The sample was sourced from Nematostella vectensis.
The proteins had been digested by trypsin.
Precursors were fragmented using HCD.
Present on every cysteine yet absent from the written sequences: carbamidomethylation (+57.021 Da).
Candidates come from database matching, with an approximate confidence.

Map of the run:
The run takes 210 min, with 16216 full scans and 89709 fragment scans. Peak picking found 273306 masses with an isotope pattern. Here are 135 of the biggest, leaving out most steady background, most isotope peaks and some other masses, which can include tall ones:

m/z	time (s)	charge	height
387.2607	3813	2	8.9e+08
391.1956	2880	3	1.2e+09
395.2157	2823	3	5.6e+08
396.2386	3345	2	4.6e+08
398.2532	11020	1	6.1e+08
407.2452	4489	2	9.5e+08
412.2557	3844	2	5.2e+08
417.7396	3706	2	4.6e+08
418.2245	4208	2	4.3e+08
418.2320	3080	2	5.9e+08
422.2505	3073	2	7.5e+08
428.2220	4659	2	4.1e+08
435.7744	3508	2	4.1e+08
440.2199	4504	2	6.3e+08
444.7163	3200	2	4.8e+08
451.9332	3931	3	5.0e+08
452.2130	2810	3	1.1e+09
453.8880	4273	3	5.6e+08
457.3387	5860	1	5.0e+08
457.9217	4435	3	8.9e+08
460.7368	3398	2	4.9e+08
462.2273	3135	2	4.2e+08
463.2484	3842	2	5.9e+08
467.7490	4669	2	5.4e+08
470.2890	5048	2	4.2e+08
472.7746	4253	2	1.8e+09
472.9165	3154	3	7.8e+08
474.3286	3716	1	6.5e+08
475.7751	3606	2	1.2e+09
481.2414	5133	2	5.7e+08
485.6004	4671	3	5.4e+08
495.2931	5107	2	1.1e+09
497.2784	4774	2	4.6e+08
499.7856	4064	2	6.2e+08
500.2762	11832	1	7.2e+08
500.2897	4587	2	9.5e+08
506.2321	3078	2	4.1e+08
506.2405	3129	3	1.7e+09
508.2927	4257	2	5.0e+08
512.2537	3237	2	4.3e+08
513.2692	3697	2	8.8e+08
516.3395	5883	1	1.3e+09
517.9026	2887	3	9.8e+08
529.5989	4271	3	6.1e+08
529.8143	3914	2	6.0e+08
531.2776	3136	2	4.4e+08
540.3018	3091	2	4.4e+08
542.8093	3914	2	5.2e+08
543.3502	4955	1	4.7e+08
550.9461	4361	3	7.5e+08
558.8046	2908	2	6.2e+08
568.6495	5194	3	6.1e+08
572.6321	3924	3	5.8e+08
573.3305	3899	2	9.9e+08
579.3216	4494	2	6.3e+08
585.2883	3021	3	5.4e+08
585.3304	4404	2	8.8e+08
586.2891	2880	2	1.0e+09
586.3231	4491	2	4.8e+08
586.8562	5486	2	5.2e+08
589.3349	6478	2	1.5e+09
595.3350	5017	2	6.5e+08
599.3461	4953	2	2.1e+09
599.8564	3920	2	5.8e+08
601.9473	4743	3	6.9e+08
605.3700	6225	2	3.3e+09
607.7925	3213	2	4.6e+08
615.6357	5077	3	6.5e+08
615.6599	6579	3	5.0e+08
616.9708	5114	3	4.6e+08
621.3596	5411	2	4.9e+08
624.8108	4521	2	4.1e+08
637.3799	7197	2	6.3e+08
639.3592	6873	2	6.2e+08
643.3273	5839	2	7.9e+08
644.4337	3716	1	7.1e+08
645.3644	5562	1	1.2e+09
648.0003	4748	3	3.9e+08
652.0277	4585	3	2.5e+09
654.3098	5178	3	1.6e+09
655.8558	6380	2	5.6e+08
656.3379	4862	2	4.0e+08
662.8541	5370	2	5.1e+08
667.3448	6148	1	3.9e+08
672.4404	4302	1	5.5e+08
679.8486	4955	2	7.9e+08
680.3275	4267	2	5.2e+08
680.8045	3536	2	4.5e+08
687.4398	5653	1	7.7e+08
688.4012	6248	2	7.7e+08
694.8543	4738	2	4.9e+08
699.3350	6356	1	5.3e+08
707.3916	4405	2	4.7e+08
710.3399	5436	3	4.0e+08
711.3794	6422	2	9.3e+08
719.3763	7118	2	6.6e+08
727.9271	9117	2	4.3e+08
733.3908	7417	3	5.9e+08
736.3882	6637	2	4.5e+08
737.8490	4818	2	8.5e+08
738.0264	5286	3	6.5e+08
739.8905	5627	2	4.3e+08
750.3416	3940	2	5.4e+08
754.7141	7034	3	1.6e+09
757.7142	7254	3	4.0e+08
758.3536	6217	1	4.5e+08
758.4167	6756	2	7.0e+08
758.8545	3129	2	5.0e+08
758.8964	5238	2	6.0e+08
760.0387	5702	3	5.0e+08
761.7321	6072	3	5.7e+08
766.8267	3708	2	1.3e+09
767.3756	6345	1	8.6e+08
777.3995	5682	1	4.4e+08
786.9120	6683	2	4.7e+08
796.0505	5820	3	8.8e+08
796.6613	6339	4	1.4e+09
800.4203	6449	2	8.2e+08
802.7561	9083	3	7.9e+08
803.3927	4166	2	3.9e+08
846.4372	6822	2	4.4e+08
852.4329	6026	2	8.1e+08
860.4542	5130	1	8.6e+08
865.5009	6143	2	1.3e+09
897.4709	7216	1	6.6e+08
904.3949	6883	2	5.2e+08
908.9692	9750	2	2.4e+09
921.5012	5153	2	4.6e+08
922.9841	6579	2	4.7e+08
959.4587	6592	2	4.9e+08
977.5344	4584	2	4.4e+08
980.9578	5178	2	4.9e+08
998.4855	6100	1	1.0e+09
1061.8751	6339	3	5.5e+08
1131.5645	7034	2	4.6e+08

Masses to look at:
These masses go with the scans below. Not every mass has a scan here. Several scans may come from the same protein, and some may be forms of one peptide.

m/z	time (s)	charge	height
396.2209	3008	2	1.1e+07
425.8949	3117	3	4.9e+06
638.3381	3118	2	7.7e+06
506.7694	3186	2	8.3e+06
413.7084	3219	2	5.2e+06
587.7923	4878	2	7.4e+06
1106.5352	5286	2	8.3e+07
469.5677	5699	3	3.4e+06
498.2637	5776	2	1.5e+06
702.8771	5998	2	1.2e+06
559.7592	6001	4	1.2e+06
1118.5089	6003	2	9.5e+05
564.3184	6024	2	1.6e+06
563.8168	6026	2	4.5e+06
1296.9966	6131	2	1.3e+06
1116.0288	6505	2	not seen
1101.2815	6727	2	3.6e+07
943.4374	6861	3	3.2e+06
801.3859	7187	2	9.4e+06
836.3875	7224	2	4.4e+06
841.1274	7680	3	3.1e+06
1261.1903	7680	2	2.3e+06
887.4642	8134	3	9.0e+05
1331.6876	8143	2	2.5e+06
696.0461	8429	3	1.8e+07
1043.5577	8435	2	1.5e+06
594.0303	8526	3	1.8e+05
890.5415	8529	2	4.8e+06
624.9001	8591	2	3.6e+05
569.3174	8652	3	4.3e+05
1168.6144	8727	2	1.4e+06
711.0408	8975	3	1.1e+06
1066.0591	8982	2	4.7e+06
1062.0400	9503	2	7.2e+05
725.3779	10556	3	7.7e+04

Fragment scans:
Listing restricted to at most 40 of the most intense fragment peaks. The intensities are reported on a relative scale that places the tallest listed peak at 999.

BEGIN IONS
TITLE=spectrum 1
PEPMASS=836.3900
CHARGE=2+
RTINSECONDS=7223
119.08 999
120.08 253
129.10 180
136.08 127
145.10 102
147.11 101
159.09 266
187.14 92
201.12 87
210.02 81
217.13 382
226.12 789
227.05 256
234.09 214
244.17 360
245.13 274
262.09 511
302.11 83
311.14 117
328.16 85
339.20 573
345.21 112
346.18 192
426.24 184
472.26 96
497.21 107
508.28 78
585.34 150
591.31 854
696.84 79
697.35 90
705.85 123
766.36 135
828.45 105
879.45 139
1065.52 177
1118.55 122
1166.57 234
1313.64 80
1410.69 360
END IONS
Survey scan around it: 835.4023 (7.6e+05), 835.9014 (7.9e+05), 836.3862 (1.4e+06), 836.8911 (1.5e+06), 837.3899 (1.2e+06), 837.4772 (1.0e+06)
Likeliest peptide: TCPFTWLEEYTPK (firm, 99%)
Source protein: Methyltransferase type 11 domain-containing protein (NEMVEDRAFT_v1g178601, A7RJ18)
Peak assignments: 262.09 -> b2 | 1410.69 -> y11 | 244.17 -> y2 | 159.09 -> Imm-W | 120.08 -> Imm-F | 1166.57 -> y9 | 234.09 -> a2 | 346.18 -> int. PFT | 129.10 -> y1-H2O | 1065.52 -> y8 | 879.45 -> y7 | 766.36 -> y6 | 136.08 -> Imm-Y | 705.85 -> y11++ | 345.21 -> y3 | 147.11 -> y1 | 697.35 -> y11-H2O++ 13C | 328.16 -> int. PFT-H2O | 1313.64 -> y10 | 696.84 -> y11-H2O++ | 508.28 -> y4

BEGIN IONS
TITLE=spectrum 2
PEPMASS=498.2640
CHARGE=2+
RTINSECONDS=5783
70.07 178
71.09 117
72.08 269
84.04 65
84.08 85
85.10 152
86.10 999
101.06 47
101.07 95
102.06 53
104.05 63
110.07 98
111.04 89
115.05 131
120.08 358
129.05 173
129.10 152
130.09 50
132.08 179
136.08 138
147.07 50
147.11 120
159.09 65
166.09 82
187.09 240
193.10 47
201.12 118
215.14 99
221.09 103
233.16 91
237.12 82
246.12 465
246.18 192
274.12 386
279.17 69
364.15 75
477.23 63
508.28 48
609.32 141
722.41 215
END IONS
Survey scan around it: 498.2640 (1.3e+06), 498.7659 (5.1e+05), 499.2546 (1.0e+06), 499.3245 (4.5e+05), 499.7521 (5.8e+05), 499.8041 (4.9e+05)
Likeliest peptide: SWITFDVK (firm, 99%)
Source protein: CUB domain-containing protein (NEMVEDRAFT_v1g232647, A7S3L6)
Peak assignments: 86.10 -> Imm-L/I | 246.12 -> a2 | 274.12 -> b2 | 120.08 -> Imm-F | 72.08 -> Imm-V | 722.41 -> y6 | 246.18 -> y2 | 129.10 -> y1-H2O | 609.32 -> y5 | 147.11 -> y1 | 215.14 -> int. IT | 84.08 -> Imm-K-NH3 | 364.15 -> int. TFD | 159.09 -> Imm-W | 477.23 -> int. ITFD | 130.09 -> y1-NH3 | 508.28 -> y4

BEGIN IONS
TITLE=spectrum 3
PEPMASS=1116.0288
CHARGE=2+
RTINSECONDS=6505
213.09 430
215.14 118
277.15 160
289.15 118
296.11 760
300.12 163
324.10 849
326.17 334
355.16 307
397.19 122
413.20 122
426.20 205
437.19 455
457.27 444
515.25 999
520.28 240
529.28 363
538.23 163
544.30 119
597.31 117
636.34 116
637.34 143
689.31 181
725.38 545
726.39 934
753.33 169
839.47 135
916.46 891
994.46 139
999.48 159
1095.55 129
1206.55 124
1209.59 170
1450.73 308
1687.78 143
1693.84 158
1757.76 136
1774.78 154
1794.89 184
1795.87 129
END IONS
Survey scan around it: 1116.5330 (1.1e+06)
Likeliest peptide: unidentified

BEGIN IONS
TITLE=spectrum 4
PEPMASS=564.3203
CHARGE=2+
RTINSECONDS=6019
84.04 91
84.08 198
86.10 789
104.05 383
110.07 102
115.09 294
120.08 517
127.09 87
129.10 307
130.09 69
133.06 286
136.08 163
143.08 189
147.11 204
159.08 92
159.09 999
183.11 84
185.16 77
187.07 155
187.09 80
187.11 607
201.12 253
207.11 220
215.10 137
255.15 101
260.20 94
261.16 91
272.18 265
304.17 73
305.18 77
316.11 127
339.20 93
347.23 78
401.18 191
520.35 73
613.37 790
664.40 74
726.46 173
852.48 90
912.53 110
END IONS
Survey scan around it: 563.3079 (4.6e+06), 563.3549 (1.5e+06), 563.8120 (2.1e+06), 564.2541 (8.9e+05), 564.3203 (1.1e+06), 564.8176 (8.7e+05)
Likeliest peptide: DVWLPLQGAK isolated at M+1 (fair, 70%)
Source protein: Uncharacterized protein (NEMVEDRAFT_v1g239955, A7RQE8), if the peptide is right
Peak assignments: 159.09 -> Imm-W | 613.37 -> y6 | 86.10 -> Imm-L/I | 187.11 -> a2 | 129.10 -> y1-H2O | 201.12 -> y2-NH3 | 147.11 -> y1 | 84.08 -> Imm-K-NH3 | 401.18 -> b3 | 726.46 -> y7 | 215.10 -> b2 | 912.53 -> y8 | 339.20 -> int. PLQ | 84.04 -> Imm-Q-NH3 | 130.09 -> y1-NH3

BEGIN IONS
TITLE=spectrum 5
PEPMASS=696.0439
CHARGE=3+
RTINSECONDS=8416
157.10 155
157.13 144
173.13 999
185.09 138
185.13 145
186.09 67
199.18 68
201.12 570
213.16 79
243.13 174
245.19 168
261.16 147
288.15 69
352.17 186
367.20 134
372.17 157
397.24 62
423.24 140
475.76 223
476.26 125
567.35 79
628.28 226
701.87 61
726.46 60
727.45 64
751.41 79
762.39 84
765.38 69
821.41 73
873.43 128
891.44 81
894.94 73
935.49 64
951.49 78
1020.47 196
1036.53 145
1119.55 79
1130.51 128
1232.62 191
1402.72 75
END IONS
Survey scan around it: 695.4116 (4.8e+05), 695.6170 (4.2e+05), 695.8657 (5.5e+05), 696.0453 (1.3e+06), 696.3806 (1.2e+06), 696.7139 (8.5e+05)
Likeliest peptide: SLSPSLVAVLVEEGAHHLDL (good, 90%)
Source protein: Lysosomal Pro-X carboxypeptidase (NEMVEDRAFT_v1g120931, A7SJW1)
Peak assignments: 173.13 -> a2 | 201.12 -> b2 | 1020.47 -> y9 | 1232.62 -> y11 | 157.10 -> int. SP-CO | 185.09 -> int. SP | 367.20 -> b4-H2O | 873.43 -> y8-H2O | 762.39 -> y7 | 891.44 -> y8 | 1119.55 -> y10 | 567.35 -> int. PSLVAV | 213.16 -> int. LV | 751.41 -> y14++ | 1402.72 -> y13 | 288.15 -> b3 | 397.24 -> int. PSLV | 701.87 -> y13++

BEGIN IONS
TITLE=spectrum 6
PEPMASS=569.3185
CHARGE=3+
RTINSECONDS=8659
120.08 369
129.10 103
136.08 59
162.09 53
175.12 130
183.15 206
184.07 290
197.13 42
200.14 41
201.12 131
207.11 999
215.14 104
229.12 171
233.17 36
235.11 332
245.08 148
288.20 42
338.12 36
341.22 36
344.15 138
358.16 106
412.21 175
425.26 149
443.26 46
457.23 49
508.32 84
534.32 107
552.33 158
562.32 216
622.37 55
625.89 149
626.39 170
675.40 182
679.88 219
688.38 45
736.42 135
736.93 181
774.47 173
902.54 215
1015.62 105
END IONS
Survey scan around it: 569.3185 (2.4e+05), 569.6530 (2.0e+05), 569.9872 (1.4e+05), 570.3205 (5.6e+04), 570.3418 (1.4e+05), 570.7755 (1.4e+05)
Likeliest peptide: SFLDEVLQVIHHLR (firm, 99%)
Source protein: Pyridoxal kinase (NEMVEDRAFT_v1g102093, A7S2M3)
Peak assignments: 207.11 -> a2 | 120.08 -> Imm-F | 235.11 -> b2 | 679.88 -> y11++ | 562.32 -> y4 | 902.54 -> y7 | 675.40 -> y5 | 736.93 -> y12++ 13C | 774.47 -> y6 | 229.12 -> int. LD | 425.26 -> y3 | 245.08 -> int. DE | 344.15 -> int. DEV | 736.42 -> y12++ | 201.12 -> int. LD-CO | 175.12 -> y1 | 358.16 -> int. LDE | 1015.62 -> y8 | 508.32 -> y8++ | 622.37 -> y10++ | 457.23 -> int. LDEV | 443.26 -> y7-NH3++ | 288.20 -> y2 | 341.22 -> int. VLQ

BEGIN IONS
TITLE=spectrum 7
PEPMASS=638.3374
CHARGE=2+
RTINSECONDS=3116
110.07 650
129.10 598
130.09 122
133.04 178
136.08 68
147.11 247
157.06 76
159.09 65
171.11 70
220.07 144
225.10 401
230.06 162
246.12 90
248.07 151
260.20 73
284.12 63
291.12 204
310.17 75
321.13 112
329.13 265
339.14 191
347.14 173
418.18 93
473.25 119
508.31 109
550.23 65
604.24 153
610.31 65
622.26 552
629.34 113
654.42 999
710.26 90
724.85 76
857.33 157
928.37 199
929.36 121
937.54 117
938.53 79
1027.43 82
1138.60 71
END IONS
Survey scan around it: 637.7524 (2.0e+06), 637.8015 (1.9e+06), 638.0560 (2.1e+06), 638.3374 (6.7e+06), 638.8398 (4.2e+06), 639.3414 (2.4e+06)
Likeliest peptide: HSNPADPPSLIK (firm, 99%)
Source protein: Lysosomal Pro-X carboxypeptidase (NEMVEDRAFT_v1g120931, A7SJW1)
Peak assignments: 654.42 -> y6 | 110.07 -> Imm-H | 129.10 -> y1-H2O | 622.26 -> b6 | 225.10 -> b2 | 147.11 -> y1 | 339.14 -> b3 | 604.24 -> b6-H2O | 130.09 -> y1-NH3 | 937.54 -> y9 | 629.34 -> prec-H2O++ | 321.13 -> b3-H2O | 508.31 -> int. PPSLI | 260.20 -> y2 | 1138.60 -> y11 | 284.12 -> int. PAD

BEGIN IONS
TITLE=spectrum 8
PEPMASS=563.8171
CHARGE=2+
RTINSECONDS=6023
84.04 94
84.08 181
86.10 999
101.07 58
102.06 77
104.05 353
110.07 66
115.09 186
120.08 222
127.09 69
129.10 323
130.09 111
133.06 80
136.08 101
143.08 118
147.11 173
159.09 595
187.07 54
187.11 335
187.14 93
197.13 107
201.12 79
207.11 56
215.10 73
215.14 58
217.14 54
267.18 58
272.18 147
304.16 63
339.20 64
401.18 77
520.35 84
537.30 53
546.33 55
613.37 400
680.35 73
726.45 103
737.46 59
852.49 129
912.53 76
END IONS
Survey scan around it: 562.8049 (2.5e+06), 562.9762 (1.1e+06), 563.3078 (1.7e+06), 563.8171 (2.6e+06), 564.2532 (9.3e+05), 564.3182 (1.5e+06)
Likeliest peptide: DVWLPLQGAK (good, 90%)
Source protein: Uncharacterized protein (NEMVEDRAFT_v1g239955, A7RQE8)
Peak assignments: 86.10 -> Imm-L/I | 159.09 -> Imm-W | 613.37 -> y6 | 187.11 -> a2 | 129.10 -> y1-H2O | 84.08 -> Imm-K-NH3 | 147.11 -> y1 | 130.09 -> y1-NH3 | 726.45 -> y7 | 84.04 -> Imm-Q-NH3 | 201.12 -> y2-NH3 | 401.18 -> b3 | 912.53 -> y8 | 215.10 -> b2 | 339.20 -> int. PLQ | 101.07 -> Imm-Q

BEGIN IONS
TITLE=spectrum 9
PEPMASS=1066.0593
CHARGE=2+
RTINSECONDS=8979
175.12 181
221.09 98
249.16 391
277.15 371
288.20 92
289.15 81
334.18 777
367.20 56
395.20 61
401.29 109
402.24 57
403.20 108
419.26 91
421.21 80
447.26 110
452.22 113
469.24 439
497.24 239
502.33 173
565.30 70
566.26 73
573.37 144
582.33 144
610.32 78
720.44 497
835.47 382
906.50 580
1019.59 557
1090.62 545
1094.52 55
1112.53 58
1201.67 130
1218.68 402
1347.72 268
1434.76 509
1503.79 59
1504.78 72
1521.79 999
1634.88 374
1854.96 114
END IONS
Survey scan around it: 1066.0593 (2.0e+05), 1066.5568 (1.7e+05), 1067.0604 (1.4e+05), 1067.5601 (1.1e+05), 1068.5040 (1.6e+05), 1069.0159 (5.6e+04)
Likeliest peptide: YLGYLSSEQALADFATLIR (firm, 99%)
Source protein: Lysosomal Pro-X carboxypeptidase (NEMVEDRAFT_v1g120931, A7SJW1)
Peak assignments: 1521.79 -> y14 | 334.18 -> b3 | 906.50 -> y8 | 1019.59 -> y9 | 1090.62 -> y10 | 1434.76 -> y13 | 720.44 -> y6 | 469.24 -> a4 | 1218.68 -> y11 | 249.16 -> a2 | 835.47 -> y7 | 1634.88 -> y15 | 277.15 -> b2 | 1347.72 -> y12 | 497.24 -> b4 | 175.12 -> y1 | 502.33 -> y4 | 573.37 -> y5 | 582.33 -> a5 | 1201.67 -> y11-NH3 | 1854.96 -> y17 | 447.26 -> int. LGYL | 401.29 -> y3 | 221.09 -> int. GY | 288.20 -> y2 | 421.21 -> int. GYLS | 610.32 -> b5 | 1503.79 -> y14-H2O | 1112.53 -> b10 | 1094.52 -> b10-H2O

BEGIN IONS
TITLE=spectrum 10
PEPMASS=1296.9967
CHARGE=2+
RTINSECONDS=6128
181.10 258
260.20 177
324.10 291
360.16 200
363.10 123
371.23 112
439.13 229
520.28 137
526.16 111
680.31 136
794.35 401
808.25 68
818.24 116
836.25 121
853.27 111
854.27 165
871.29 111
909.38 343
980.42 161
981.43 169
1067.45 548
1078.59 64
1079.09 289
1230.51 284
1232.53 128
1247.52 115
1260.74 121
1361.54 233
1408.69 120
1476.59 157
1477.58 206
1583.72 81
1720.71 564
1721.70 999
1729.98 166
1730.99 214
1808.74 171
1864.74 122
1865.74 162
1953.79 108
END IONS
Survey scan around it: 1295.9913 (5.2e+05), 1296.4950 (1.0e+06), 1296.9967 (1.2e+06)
Likeliest peptide: YCDSNSGSPFDMYSADNCMEIK isolated at M+2 (firm, 99%)
Source protein: CUB domain-containing protein (NEMVEDRAFT_v1g232647, A7S3L6)
Peak assignments: 1720.71 -> y14 | 1067.45 -> y9 | 794.35 -> y6 | 909.38 -> y7 | 324.10 -> b2 | 1230.51 -> y10 | 1361.54 -> y11 | 439.13 -> b3 | 1477.58 -> y12 13C | 360.16 -> int. PFD | 260.20 -> y2 | 981.43 -> y8 13C | 854.27 -> b8-NH3 | 1865.74 -> y16 13C | 980.42 -> y8 | 1476.59 -> y12 | 520.28 -> y4 | 680.31 -> y5 | 363.10 -> int. CDS | 1864.74 -> y16 | 371.23 -> y3-H2O | 526.16 -> b4 | 853.27 -> b8-H2O | 871.29 -> b8

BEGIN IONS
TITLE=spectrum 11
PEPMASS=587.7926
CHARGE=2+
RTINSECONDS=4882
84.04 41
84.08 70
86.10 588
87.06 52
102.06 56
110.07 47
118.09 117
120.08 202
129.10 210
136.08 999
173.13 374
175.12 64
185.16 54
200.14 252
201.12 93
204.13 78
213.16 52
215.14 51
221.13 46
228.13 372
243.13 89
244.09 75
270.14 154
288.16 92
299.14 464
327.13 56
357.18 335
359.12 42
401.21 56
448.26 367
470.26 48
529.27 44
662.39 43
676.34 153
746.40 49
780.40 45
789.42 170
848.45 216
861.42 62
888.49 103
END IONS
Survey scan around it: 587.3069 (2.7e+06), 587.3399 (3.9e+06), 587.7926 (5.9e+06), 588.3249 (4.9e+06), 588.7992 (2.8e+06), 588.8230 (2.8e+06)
Likeliest peptide: YYGETLPFGK (good, 90%)
Source protein: Lysosomal Pro-X carboxypeptidase (NEMVEDRAFT_v1g120931, A7SJW1)
Peak assignments: 136.08 -> Imm-Y | 86.10 -> Imm-L/I | 299.14 -> a2 | 448.26 -> y4 | 848.45 -> y8 | 129.10 -> y1-H2O | 120.08 -> Imm-F | 204.13 -> y2 | 84.08 -> Imm-K-NH3 | 327.13 -> b2 | 102.06 -> Imm-E | 215.14 -> int. TL | 662.39 -> y6 | 84.04 -> Imm-E-H2O

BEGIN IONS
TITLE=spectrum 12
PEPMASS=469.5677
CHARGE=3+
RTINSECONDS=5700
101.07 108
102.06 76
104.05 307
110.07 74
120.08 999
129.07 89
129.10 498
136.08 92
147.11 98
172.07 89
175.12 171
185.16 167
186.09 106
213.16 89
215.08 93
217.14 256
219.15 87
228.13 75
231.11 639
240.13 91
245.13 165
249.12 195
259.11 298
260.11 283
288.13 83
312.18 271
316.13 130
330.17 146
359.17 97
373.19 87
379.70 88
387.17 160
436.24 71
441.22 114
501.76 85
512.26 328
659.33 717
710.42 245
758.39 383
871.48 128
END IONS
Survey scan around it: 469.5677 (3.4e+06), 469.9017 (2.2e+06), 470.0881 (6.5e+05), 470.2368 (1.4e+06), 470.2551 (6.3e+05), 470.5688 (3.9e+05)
Likeliest peptide: EFGAMLVFAEHR (firm, 99%)
Source protein: Lysosomal Pro-X carboxypeptidase (NEMVEDRAFT_v1g120931, A7SJW1)
Peak assignments: 120.08 -> Imm-F | 659.33 -> y5 | 758.39 -> y6 | 512.26 -> y4 | 104.05 -> Imm-M | 259.11 -> b2-H2O | 260.11 -> int. GAM | 312.18 -> y2 | 217.14 -> int. ML-CO | 249.12 -> a2 | 175.12 -> y1 | 185.16 -> int. LV-CO | 245.13 -> int. ML | 387.17 -> b4-H2O | 330.17 -> y5++ | 316.13 -> b3-H2O | 871.48 -> y7 | 441.22 -> y3 | 101.07 -> int. GA-CO | 129.07 -> int. GA | 213.16 -> int. LV | 379.70 -> y6++ | 373.19 -> int. GAML | 501.76 -> y8++ | 102.06 -> a1 | 110.07 -> Imm-H | 436.24 -> y7++

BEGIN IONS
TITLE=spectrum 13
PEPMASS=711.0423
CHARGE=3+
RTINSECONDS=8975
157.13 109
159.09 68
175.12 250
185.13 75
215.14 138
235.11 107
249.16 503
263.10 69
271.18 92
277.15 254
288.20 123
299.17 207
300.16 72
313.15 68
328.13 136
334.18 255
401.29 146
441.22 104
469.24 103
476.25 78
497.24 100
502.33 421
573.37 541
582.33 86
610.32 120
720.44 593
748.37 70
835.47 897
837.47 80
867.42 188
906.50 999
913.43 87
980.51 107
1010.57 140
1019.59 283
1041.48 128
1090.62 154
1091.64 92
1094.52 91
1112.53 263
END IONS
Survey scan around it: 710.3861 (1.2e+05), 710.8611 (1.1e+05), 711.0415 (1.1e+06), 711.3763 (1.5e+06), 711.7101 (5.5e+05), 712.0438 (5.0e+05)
Same neutral mass as scan 9, in a different charge state and at about the same time. Recurring here: that scan's y3, y4, y5, y6, y7, y8, y9 and y10.
Likeliest peptide: YLGYLSSEQALADFATLIR (firm, 99%)
Source protein: Lysosomal Pro-X carboxypeptidase (NEMVEDRAFT_v1g120931, A7SJW1)
Peak assignments: 906.50 -> y8 | 835.47 -> y7 | 720.44 -> y6 | 573.37 -> y5 | 249.16 -> a2 | 502.33 -> y4 | 1019.59 -> y9 | 1112.53 -> b10 | 334.18 -> b3 | 277.15 -> b2 | 175.12 -> y1 | 1090.62 -> y10 | 401.29 -> y3 | 215.14 -> int. TL | 1041.48 -> b9 | 288.20 -> y2 | 610.32 -> b5 | 157.13 -> int. AL-CO | 235.11 -> int. DF-CO | 469.24 -> a4 | 497.24 -> b4 | 271.18 -> y2-NH3 | 1094.52 -> b10-H2O | 913.43 -> b8 | 582.33 -> a5 | 185.13 -> int. AL | 300.16 -> int. LAD | 263.10 -> int. DF

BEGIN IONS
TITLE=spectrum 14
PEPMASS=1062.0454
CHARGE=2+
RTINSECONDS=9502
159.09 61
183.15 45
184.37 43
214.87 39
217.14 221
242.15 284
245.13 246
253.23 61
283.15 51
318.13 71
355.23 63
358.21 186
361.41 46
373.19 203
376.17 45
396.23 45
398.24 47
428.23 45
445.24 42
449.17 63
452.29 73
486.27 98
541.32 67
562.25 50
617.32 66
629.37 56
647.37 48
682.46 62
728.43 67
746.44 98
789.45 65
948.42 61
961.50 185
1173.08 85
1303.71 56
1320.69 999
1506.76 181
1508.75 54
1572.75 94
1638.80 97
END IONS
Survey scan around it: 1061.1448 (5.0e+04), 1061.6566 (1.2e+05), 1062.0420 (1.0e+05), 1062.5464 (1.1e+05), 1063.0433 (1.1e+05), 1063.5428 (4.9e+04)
Likeliest peptide: MLLQMWPYVGDMAVDILK (good, 90%)
Source protein: Uncharacterized protein (NEMVEDRAFT_v1g239955, A7RQE8)
Peak assignments: 1320.69 -> y12 | 242.15 -> int. LQ | 245.13 -> b2 | 217.14 -> a2 | 373.19 -> int. LQM | 358.21 -> b3 | 961.50 -> y9 | 1506.76 -> y13 | 486.27 -> b4 | 318.13 -> int. MW | 617.32 -> b5 | 789.45 -> y7 | 355.23 -> int. LLQ | 159.09 -> Imm-W

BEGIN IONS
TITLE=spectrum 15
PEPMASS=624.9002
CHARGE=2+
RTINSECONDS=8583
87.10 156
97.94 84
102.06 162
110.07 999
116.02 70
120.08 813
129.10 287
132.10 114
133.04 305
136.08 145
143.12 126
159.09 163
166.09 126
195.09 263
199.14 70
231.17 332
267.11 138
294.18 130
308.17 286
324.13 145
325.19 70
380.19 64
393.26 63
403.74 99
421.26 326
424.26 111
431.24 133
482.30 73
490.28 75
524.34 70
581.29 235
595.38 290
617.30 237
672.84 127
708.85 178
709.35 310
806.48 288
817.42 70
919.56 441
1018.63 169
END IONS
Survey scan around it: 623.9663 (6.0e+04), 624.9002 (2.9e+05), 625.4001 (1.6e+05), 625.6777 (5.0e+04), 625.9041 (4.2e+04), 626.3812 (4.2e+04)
Likeliest peptide: LPTLVAPGGIVVL (firm, 99%)
Source protein: Methyltransferase type 11 domain-containing protein (NEMVEDRAFT_v1g178601, A7RJ18)
Peak assignments: 919.56 -> b10 | 231.17 -> y2 | 595.38 -> b6 | 806.48 -> b9 | 1018.63 -> b11 | 294.18 -> b3-H2O | 132.10 -> y1 | 424.26 -> int. PGGIV | 482.30 -> int. PTLVA | 325.19 -> int. VAPG | 524.34 -> b5

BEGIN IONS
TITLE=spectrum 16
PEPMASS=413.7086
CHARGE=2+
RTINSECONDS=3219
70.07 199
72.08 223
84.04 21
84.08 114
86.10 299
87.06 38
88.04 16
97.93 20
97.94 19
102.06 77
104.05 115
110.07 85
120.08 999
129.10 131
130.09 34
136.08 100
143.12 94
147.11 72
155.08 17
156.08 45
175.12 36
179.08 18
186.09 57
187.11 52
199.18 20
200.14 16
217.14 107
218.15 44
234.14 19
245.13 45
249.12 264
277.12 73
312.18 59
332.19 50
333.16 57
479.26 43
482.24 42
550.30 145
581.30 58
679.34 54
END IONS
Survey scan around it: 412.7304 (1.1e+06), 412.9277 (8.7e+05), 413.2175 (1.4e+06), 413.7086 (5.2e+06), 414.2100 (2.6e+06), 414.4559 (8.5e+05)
Likeliest peptide: FEAFNAK (firm, 99%)
Source protein: CUB domain-containing protein (NEMVEDRAFT_v1g232647, A7S3L6)
Peak assignments: 120.08 -> Imm-F | 249.12 -> a2 | 550.30 -> y5 | 129.10 -> y1-H2O | 84.08 -> Imm-K-NH3 | 102.06 -> Imm-E | 277.12 -> b2 | 147.11 -> y1 | 333.16 -> int. AFN | 679.34 -> y6 | 332.19 -> y3 | 218.15 -> y2 | 479.26 -> y4 | 87.06 -> Imm-N | 130.09 -> y1-NH3 | 84.04 -> Imm-E-H2O | 200.14 -> y2-H2O

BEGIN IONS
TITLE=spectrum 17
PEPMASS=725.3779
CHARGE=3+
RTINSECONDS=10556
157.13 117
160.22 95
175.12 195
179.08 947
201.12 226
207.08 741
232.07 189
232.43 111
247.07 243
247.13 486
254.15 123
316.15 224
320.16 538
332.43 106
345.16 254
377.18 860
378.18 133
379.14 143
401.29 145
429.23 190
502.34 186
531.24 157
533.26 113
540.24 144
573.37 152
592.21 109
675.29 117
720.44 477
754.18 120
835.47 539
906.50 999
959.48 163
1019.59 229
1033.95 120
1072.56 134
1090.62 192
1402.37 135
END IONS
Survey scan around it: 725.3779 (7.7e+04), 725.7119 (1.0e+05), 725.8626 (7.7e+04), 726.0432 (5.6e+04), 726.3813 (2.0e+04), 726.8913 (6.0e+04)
Against scan 13, the neutral mass is about 43.01 Da heavier. Shared peaks include that scan's y3, y4, y5, y6, y7, y8, y9 and y10. Moved by the same mass: scan 13's b2 to 320.16, b3 to 377.18, b4 to 540.24.
Likeliest peptide: (carb)-YLGYLSSEQALADFATLIR (good, 90%)
Source protein: Lysosomal Pro-X carboxypeptidase (NEMVEDRAFT_v1g120931, A7SJW1)
Peak assignments: 906.50 -> y8 | 179.08 -> a1 | 377.18 -> b3 | 207.08 -> b1 | 835.47 -> y7 | 320.16 -> b2 | 720.44 -> y6 | 1019.59 -> y9 | 201.12 -> int. LS | 175.12 -> y1 | 1090.62 -> y10 | 502.34 -> y4 | 573.37 -> y5 | 401.29 -> y3 | 540.24 -> b4

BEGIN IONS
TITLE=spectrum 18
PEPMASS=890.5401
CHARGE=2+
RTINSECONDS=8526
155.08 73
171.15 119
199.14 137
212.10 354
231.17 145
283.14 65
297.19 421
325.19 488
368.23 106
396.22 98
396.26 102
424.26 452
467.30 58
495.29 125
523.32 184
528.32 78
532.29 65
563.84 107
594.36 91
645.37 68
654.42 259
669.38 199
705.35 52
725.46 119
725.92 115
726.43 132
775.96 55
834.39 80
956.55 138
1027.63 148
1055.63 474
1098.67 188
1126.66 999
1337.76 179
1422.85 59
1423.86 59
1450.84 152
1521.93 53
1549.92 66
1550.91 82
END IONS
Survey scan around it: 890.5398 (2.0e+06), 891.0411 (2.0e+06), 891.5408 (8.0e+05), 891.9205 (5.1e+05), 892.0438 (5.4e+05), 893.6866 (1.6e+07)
Relative to scan 15, the neutral mass is about 531.28 Da heavier. The peaks in common include that scan's y2. Shifted by that mass: scan 15's b5 to 1055.63 (b9 here), b6 to 1126.66 (b10 here), b9 to 1337.76 (b13 here), b10 to 1450.84 (b14 here), b11 to 1549.92 (b15 here).
Likeliest peptide: FLDRLPTLVAPGGIVVL (firm, 99%)
Source protein: Methyltransferase type 11 domain-containing protein (NEMVEDRAFT_v1g178601, A7RJ18)
Peak assignments: 1126.66 -> b10 | 325.19 -> int. VAPG | 1055.63 -> b9 | 424.26 -> int. PGGIV | 212.10 -> int. PGG | 654.42 -> y7 | 669.38 -> b13++ | 1098.67 -> a10 | 523.32 -> int. PGGIVV | 1337.76 -> b13 | 1450.84 -> b14 | 1027.63 -> a9 | 231.17 -> y2 | 956.55 -> b8 | 199.14 -> int. VV | 726.43 -> b14++ 13C | 171.15 -> int. VV-CO | 725.46 -> y8 | 725.92 -> b14++ | 563.84 -> b10++ | 528.32 -> b9++ | 155.08 -> int. PG | 645.37 -> b5 | 1549.92 -> b15 | 532.29 -> b4 | 283.14 -> int. APGG | 1423.86 -> a14 13C | 1422.85 -> a14

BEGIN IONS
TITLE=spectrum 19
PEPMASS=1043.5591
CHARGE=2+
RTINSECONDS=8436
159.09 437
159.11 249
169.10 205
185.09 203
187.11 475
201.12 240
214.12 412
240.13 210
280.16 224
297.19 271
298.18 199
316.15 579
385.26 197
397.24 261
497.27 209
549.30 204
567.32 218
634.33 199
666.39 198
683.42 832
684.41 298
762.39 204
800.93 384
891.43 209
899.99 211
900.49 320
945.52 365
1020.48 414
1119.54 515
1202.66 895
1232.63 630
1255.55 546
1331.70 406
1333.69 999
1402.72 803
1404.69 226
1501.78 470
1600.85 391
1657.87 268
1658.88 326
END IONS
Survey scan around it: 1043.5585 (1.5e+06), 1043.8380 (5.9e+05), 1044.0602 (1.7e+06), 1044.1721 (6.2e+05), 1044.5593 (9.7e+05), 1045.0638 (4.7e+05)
The same neutral mass as scan 5, in a different charge state and at about the same time. Shared peaks include that scan's b2, y7, y8, y9, y10 and y11.
Likeliest peptide: SLSPSLVAVLVEEGAHHLDL (firm, 99%)
Source protein: Lysosomal Pro-X carboxypeptidase (NEMVEDRAFT_v1g120931, A7SJW1)
Peak assignments: 1232.63 -> y11 | 1119.54 -> y10 | 1020.48 -> y9 | 1331.70 -> y12 | 900.49 -> y17++ 13C | 397.24 -> int. PSLV | 201.12 -> b2 | 280.16 -> int. LSP-H2O | 899.99 -> y17++ | 497.27 -> y4 | 891.43 -> y8 | 762.39 -> y7 | 298.18 -> int. LSP | 634.33 -> y5 | 666.39 -> b7-H2O

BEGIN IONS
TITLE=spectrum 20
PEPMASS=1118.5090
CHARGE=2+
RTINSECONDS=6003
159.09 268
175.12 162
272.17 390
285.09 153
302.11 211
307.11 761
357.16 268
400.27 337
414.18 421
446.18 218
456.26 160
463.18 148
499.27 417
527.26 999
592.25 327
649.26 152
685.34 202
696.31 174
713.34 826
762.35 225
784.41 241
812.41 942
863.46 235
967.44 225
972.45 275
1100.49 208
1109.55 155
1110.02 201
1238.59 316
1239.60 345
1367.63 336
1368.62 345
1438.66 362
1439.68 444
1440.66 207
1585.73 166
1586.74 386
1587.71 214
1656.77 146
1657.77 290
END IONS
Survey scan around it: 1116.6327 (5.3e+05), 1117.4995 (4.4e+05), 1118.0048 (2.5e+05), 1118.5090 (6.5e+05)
Likeliest peptide: WDFEAFAESCQGSYGVKPR isolated at M+2 (firm, 99%)
Source protein: Lysosomal Pro-X carboxypeptidase (NEMVEDRAFT_v1g120931, A7SJW1)
Peak assignments: 1439.68 -> y13 13C | 272.17 -> y2 | 1586.74 -> y14 13C | 1438.66 -> y13 | 1239.60 -> y11 13C | 400.27 -> y3 | 1367.63 -> y12 | 1238.59 -> y11 | 1657.77 -> y15 13C | 159.09 -> Imm-W | 863.46 -> y8 | 302.11 -> b2 | 1585.73 -> y14 | 175.12 -> y1 | 649.26 -> b5 | 463.18 -> int. DFEA | 1656.77 -> y15

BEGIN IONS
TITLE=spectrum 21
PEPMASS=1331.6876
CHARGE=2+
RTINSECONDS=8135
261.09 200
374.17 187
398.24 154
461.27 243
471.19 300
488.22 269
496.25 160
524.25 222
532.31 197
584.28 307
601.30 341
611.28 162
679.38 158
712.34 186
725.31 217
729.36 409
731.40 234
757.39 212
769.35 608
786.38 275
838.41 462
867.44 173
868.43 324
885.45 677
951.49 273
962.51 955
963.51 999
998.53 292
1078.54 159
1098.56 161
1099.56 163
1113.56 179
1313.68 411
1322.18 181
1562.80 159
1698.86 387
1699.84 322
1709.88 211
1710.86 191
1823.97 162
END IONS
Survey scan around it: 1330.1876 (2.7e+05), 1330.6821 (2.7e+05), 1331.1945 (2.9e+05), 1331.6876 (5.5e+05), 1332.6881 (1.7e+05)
Likeliest peptide: DISAHSNIIFSN(deam)GLLDPWFAGGVTK isolated at M+2 (good, 85%)
Source protein: Lysosomal Pro-X carboxypeptidase (NEMVEDRAFT_v1g120931, A7SJW1)
Peak assignments: 963.51 -> y9 13C | 962.51 -> y9 | 838.41 -> b8 | 1698.86 -> b16 | 951.49 -> b9 | 461.27 -> y5 | 524.25 -> b5 | 725.31 -> b7 | 1709.88 -> y16 | 532.31 -> y6 | 1322.18 -> prec-NH3++ | 1099.56 -> b10 13C | 611.28 -> b6 | 1098.56 -> b10 | 496.25 -> a5 | 1562.80 -> y15 | 679.38 -> y7

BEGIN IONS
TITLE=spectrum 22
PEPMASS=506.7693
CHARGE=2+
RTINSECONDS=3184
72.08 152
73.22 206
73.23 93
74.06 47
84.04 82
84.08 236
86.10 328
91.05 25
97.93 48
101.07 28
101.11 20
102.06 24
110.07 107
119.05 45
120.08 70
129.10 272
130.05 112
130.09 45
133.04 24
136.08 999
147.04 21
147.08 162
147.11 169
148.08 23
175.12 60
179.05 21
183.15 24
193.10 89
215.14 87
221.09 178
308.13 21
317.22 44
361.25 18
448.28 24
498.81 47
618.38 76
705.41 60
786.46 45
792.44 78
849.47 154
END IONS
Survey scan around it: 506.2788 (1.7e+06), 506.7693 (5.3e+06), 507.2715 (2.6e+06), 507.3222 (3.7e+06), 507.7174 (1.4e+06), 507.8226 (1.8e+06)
Likeliest peptide: YGSSGLSTLK (firm, 99%)
Source protein: CUB domain-containing protein (NEMVEDRAFT_v1g232647, A7S3L6)
Peak assignments: 136.08 -> Imm-Y | 86.10 -> Imm-L/I | 129.10 -> y1-H2O | 84.08 -> Imm-K-NH3 | 221.09 -> b2 | 147.11 -> y1 | 849.47 -> y9 | 193.10 -> a2 | 215.14 -> int. TL | 792.44 -> y8 | 618.38 -> y6 | 705.41 -> y7 | 74.06 -> Imm-T | 130.09 -> y1-NH3 | 448.28 -> y4 | 308.13 -> b3 | 101.11 -> Imm-K | 361.25 -> y3

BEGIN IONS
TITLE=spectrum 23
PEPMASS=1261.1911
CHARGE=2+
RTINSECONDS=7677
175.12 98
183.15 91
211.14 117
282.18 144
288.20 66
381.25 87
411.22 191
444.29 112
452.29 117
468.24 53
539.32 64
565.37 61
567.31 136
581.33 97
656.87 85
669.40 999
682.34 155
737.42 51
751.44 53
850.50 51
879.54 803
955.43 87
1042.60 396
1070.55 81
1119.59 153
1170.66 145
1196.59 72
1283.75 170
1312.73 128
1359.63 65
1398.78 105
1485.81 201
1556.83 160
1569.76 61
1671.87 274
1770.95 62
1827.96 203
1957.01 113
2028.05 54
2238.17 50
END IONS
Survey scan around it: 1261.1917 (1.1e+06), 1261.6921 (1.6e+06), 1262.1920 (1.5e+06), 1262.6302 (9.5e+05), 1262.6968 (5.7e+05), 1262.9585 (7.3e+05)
Likeliest peptide: VAIPLAEGVDASDLQYPIPQGVLR (firm, 99%)
Source protein: Uncharacterized protein (NEMVEDRAFT_v1g239955, A7RQE8)
Peak assignments: 669.40 -> y6 | 879.54 -> y8 | 1042.60 -> y9 | 1671.87 -> y15 | 1827.96 -> y17 | 1485.81 -> y13 | 411.22 -> int. PLAE | 1283.75 -> y11 | 1556.83 -> y14 | 1119.59 -> y21++ | 1170.66 -> y10 | 282.18 -> int. AIP | 567.31 -> int. PLAEGV | 211.14 -> int. IP | 1957.01 -> y18 | 444.29 -> y4 | 1398.78 -> y12 | 175.12 -> y1 | 183.15 -> int. IP-CO | 381.25 -> b4 | 288.20 -> y2 | 1770.95 -> y16 | 565.37 -> b6 | 2028.05 -> y19 | 468.24 -> int. PLAEG | 751.44 -> b8 | 850.50 -> b9 | 2238.17 -> y21

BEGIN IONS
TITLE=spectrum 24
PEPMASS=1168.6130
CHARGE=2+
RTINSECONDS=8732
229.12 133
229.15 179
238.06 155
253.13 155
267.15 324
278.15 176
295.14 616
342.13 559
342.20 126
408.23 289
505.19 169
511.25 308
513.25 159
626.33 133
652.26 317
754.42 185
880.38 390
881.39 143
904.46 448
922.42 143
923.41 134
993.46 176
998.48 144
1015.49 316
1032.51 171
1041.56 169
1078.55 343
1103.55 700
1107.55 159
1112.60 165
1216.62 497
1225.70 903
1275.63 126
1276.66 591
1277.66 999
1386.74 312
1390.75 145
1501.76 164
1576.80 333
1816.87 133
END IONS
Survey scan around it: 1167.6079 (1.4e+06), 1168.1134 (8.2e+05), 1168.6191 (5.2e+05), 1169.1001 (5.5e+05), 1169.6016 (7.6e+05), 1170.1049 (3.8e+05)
Likeliest peptide: none found
Some peaks fit a peptide that may have been co-isolated: FFILDEADGLLAQGNNDLIMK (2+), giving 278.15 -> y2 | 295.14 -> b2 | 408.23 -> b3 | 904.46 -> y8 | 1032.51 -> y9 | 1103.55 -> y10 | 1386.74 -> y13 | 1816.87 -> y17

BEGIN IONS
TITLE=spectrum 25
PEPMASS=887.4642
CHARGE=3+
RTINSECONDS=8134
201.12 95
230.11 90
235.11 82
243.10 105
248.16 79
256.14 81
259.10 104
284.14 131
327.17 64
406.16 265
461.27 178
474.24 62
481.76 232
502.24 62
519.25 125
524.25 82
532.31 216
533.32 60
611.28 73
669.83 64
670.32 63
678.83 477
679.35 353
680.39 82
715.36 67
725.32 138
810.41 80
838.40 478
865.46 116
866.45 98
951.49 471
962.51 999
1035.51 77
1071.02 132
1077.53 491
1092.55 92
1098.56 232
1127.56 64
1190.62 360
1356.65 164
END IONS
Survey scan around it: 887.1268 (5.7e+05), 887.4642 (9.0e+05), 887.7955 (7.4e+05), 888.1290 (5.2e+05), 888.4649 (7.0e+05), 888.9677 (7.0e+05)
Likeliest peptide: DISAHSNIIFSNGLLDPWFAGGVTK isolated at M+1 (good, 90%)
Source protein: Lysosomal Pro-X carboxypeptidase (NEMVEDRAFT_v1g120931, A7SJW1)
Peak assignments: 962.51 -> y9 | 1077.53 -> y10 | 838.40 -> b8 | 678.83 -> b13++ | 951.49 -> b9 | 1190.62 -> y11 | 481.76 -> y9++ | 1098.56 -> b10 | 532.31 -> y6 | 461.27 -> y5 | 1356.65 -> b13 | 725.32 -> b7 | 284.14 -> int. PW | 865.46 -> y8 | 259.10 -> int. SNG | 201.12 -> a2 | 524.25 -> b5 | 235.11 -> int. FS | 256.14 -> int. PW-CO | 810.41 -> a8 | 248.16 -> y2 | 611.28 -> b6 | 669.83 -> b13-H2O++ | 670.32 -> b13-NH3++

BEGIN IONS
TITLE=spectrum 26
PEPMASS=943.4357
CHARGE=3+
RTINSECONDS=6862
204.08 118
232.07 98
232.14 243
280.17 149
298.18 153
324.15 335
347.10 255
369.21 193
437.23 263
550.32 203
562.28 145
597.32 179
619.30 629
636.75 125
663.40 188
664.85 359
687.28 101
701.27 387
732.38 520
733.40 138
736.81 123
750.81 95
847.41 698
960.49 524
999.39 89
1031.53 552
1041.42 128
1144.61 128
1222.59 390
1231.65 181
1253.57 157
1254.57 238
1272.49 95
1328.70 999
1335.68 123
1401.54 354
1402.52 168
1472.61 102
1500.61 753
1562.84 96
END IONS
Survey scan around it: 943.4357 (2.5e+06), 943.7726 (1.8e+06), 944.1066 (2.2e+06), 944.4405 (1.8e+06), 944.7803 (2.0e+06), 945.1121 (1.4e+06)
Likeliest peptide: CADLCIEHTGDEVPSLALDIGCAVGR (firm, 99%)
Source protein: Methyltransferase type 11 domain-containing protein (NEMVEDRAFT_v1g178601, A7RJ18)
Peak assignments: 1328.70 -> y13 | 1500.61 -> b13 | 847.41 -> y8 | 619.30 -> y6 | 1031.53 -> y10 | 960.49 -> y9 | 732.38 -> y7 | 701.27 -> b12++ | 664.85 -> y13++ | 1401.54 -> b12 | 347.10 -> b3 | 232.14 -> y2 | 369.21 -> int. PSLA | 1231.65 -> y12 | 597.32 -> int. PSLALD | 298.18 -> int. PSL | 280.17 -> int. PSL-H2O | 562.28 -> y5 | 1144.61 -> y11 | 636.75 -> b11++ | 204.08 -> a2 | 1472.61 -> a13 | 232.07 -> b2 | 1272.49 -> b11 | 750.81 -> b13++

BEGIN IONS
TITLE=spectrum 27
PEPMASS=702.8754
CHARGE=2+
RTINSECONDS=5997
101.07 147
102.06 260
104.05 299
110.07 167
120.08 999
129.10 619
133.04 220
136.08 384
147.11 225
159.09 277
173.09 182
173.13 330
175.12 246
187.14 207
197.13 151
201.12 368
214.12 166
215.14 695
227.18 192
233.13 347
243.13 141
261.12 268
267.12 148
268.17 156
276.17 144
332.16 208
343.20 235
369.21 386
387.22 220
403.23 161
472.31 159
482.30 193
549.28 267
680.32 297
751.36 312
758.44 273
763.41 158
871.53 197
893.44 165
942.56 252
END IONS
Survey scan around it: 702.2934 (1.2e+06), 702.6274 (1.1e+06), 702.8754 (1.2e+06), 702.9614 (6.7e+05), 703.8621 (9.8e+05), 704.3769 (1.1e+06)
Likeliest peptide: SDPYAILEIGAQK (good, 90%)
Source protein: Uncharacterized protein (NEMVEDRAFT_v1g239955, A7RQE8)
Peak assignments: 129.10 -> y1-H2O | 136.08 -> Imm-Y | 758.44 -> y7 | 102.06 -> Imm-E | 942.56 -> y9 | 147.11 -> y1 | 871.53 -> y8 | 403.23 -> y4 | 101.07 -> Imm-Q
Likely also present: GGVFDCTNVDCEAMCLTR (3+), giving 175.12 -> y1 | 214.12 -> b3 | 276.17 -> y2 | 549.28 -> y4 | 680.32 -> y5 | 751.36 -> y6

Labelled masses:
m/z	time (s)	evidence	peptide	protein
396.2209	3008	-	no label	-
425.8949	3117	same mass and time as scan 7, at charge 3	HSNPADPPSLIK	Lysosomal Pro-X carboxypeptidase (A7SJW1)
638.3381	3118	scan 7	HSNPADPPSLIK	Lysosomal Pro-X carboxypeptidase (A7SJW1)
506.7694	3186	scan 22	YGSSGLSTLK	CUB domain-containing protein (A7S3L6)
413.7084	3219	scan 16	FEAFNAK	CUB domain-containing protein (A7S3L6)
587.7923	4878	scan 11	YYGETLPFGK	Lysosomal Pro-X carboxypeptidase (A7SJW1)
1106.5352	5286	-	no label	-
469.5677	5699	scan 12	EFGAMLVFAEHR	Lysosomal Pro-X carboxypeptidase (A7SJW1)
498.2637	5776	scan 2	SWITFDVK	CUB domain-containing protein (A7S3L6)
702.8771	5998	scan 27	SDPYAILEIGAQK	Uncharacterized protein (A7RQE8)
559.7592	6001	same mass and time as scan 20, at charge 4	WDFEAFAESCQGSYGVKPR isolated at M+2	Lysosomal Pro-X carboxypeptidase (A7SJW1)
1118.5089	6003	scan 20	WDFEAFAESCQGSYGVKPR isolated at M+2	Lysosomal Pro-X carboxypeptidase (A7SJW1)
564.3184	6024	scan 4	DVWLPLQGAK isolated at M+1 (uncertain)	Uncharacterized protein (A7RQE8), if the peptide is right
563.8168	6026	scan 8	DVWLPLQGAK	Uncharacterized protein (A7RQE8)
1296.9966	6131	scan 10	YCDSNSGSPFDMYSADNCMEIK isolated at M+2	CUB domain-containing protein (A7S3L6)
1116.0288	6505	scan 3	no label	-
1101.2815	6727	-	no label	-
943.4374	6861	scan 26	CADLCIEHTGDEVPSLALDIGCAVGR	Methyltransferase type 11 domain-containing protein (A7RJ18)
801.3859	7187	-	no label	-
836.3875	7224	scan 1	TCPFTWLEEYTPK	Methyltransferase type 11 domain-containing protein (A7RJ18)
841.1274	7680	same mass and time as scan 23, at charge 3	VAIPLAEGVDASDLQYPIPQGVLR	Uncharacterized protein (A7RQE8)
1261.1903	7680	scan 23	VAIPLAEGVDASDLQYPIPQGVLR	Uncharacterized protein (A7RQE8)
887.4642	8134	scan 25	DISAHSNIIFSNGLLDPWFAGGVTK isolated at M+1	Lysosomal Pro-X carboxypeptidase (A7SJW1)
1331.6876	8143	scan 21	DISAHSNIIFSN(deam)GLLDPWFAGGVTK isolated at M+2	Lysosomal Pro-X carboxypeptidase (A7SJW1)
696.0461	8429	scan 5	SLSPSLVAVLVEEGAHHLDL	Lysosomal Pro-X carboxypeptidase (A7SJW1)
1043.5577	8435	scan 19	SLSPSLVAVLVEEGAHHLDL	Lysosomal Pro-X carboxypeptidase (A7SJW1)
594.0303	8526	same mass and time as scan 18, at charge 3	FLDRLPTLVAPGGIVVL	Methyltransferase type 11 domain-containing protein (A7RJ18)
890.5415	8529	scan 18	FLDRLPTLVAPGGIVVL	Methyltransferase type 11 domain-containing protein (A7RJ18)
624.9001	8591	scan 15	LPTLVAPGGIVVL	Methyltransferase type 11 domain-containing protein (A7RJ18)
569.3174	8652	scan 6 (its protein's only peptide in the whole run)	SFLDEVLQVIHHLR	Pyridoxal kinase (A7S2M3) (rests on one peptide)
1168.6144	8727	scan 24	no label	-
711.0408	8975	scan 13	YLGYLSSEQALADFATLIR	Lysosomal Pro-X carboxypeptidase (A7SJW1)
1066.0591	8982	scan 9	YLGYLSSEQALADFATLIR	Lysosomal Pro-X carboxypeptidase (A7SJW1)
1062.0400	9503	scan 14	MLLQMWPYVGDMAVDILK	Uncharacterized protein (A7RQE8)
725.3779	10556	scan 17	(carb)-YLGYLSSEQALADFATLIR	Lysosomal Pro-X carboxypeptidase (A7SJW1)

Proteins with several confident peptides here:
- Scans 1, 15, 18 and 26: 4 peptides of Methyltransferase type 11 domain-containing protein (NEMVEDRAFT_v1g178601, A7RJ18). These scans cover residues 72-97 and 193-222 of its 290 residues.
- Scans 2, 10, 16 and 22: 4 peptides of CUB domain-containing protein (NEMVEDRAFT_v1g232647, A7S3L6). These scans cover residues 81-88, 114-135, 151-157 and 173-182 of its 233 residues.
- Scans 5, 7, 9, 11, 12, 13, 17, 19, 20, 21 and 25: 7 peptides of Lysosomal Pro-X carboxypeptidase (NEMVEDRAFT_v1g120931, A7SJW1). These scans cover residues 55-76, 84-102, 330-348, 360-404 and 406-417 of its 436 residues.
- Scans 8, 14, 23 and 27: 4 peptides of Uncharacterized protein (NEMVEDRAFT_v1g239955, A7RQE8). These scans cover residues 112-129, 275-298, 320-332 and 395-404 of its 767 residues. Scan 4 may belong here too.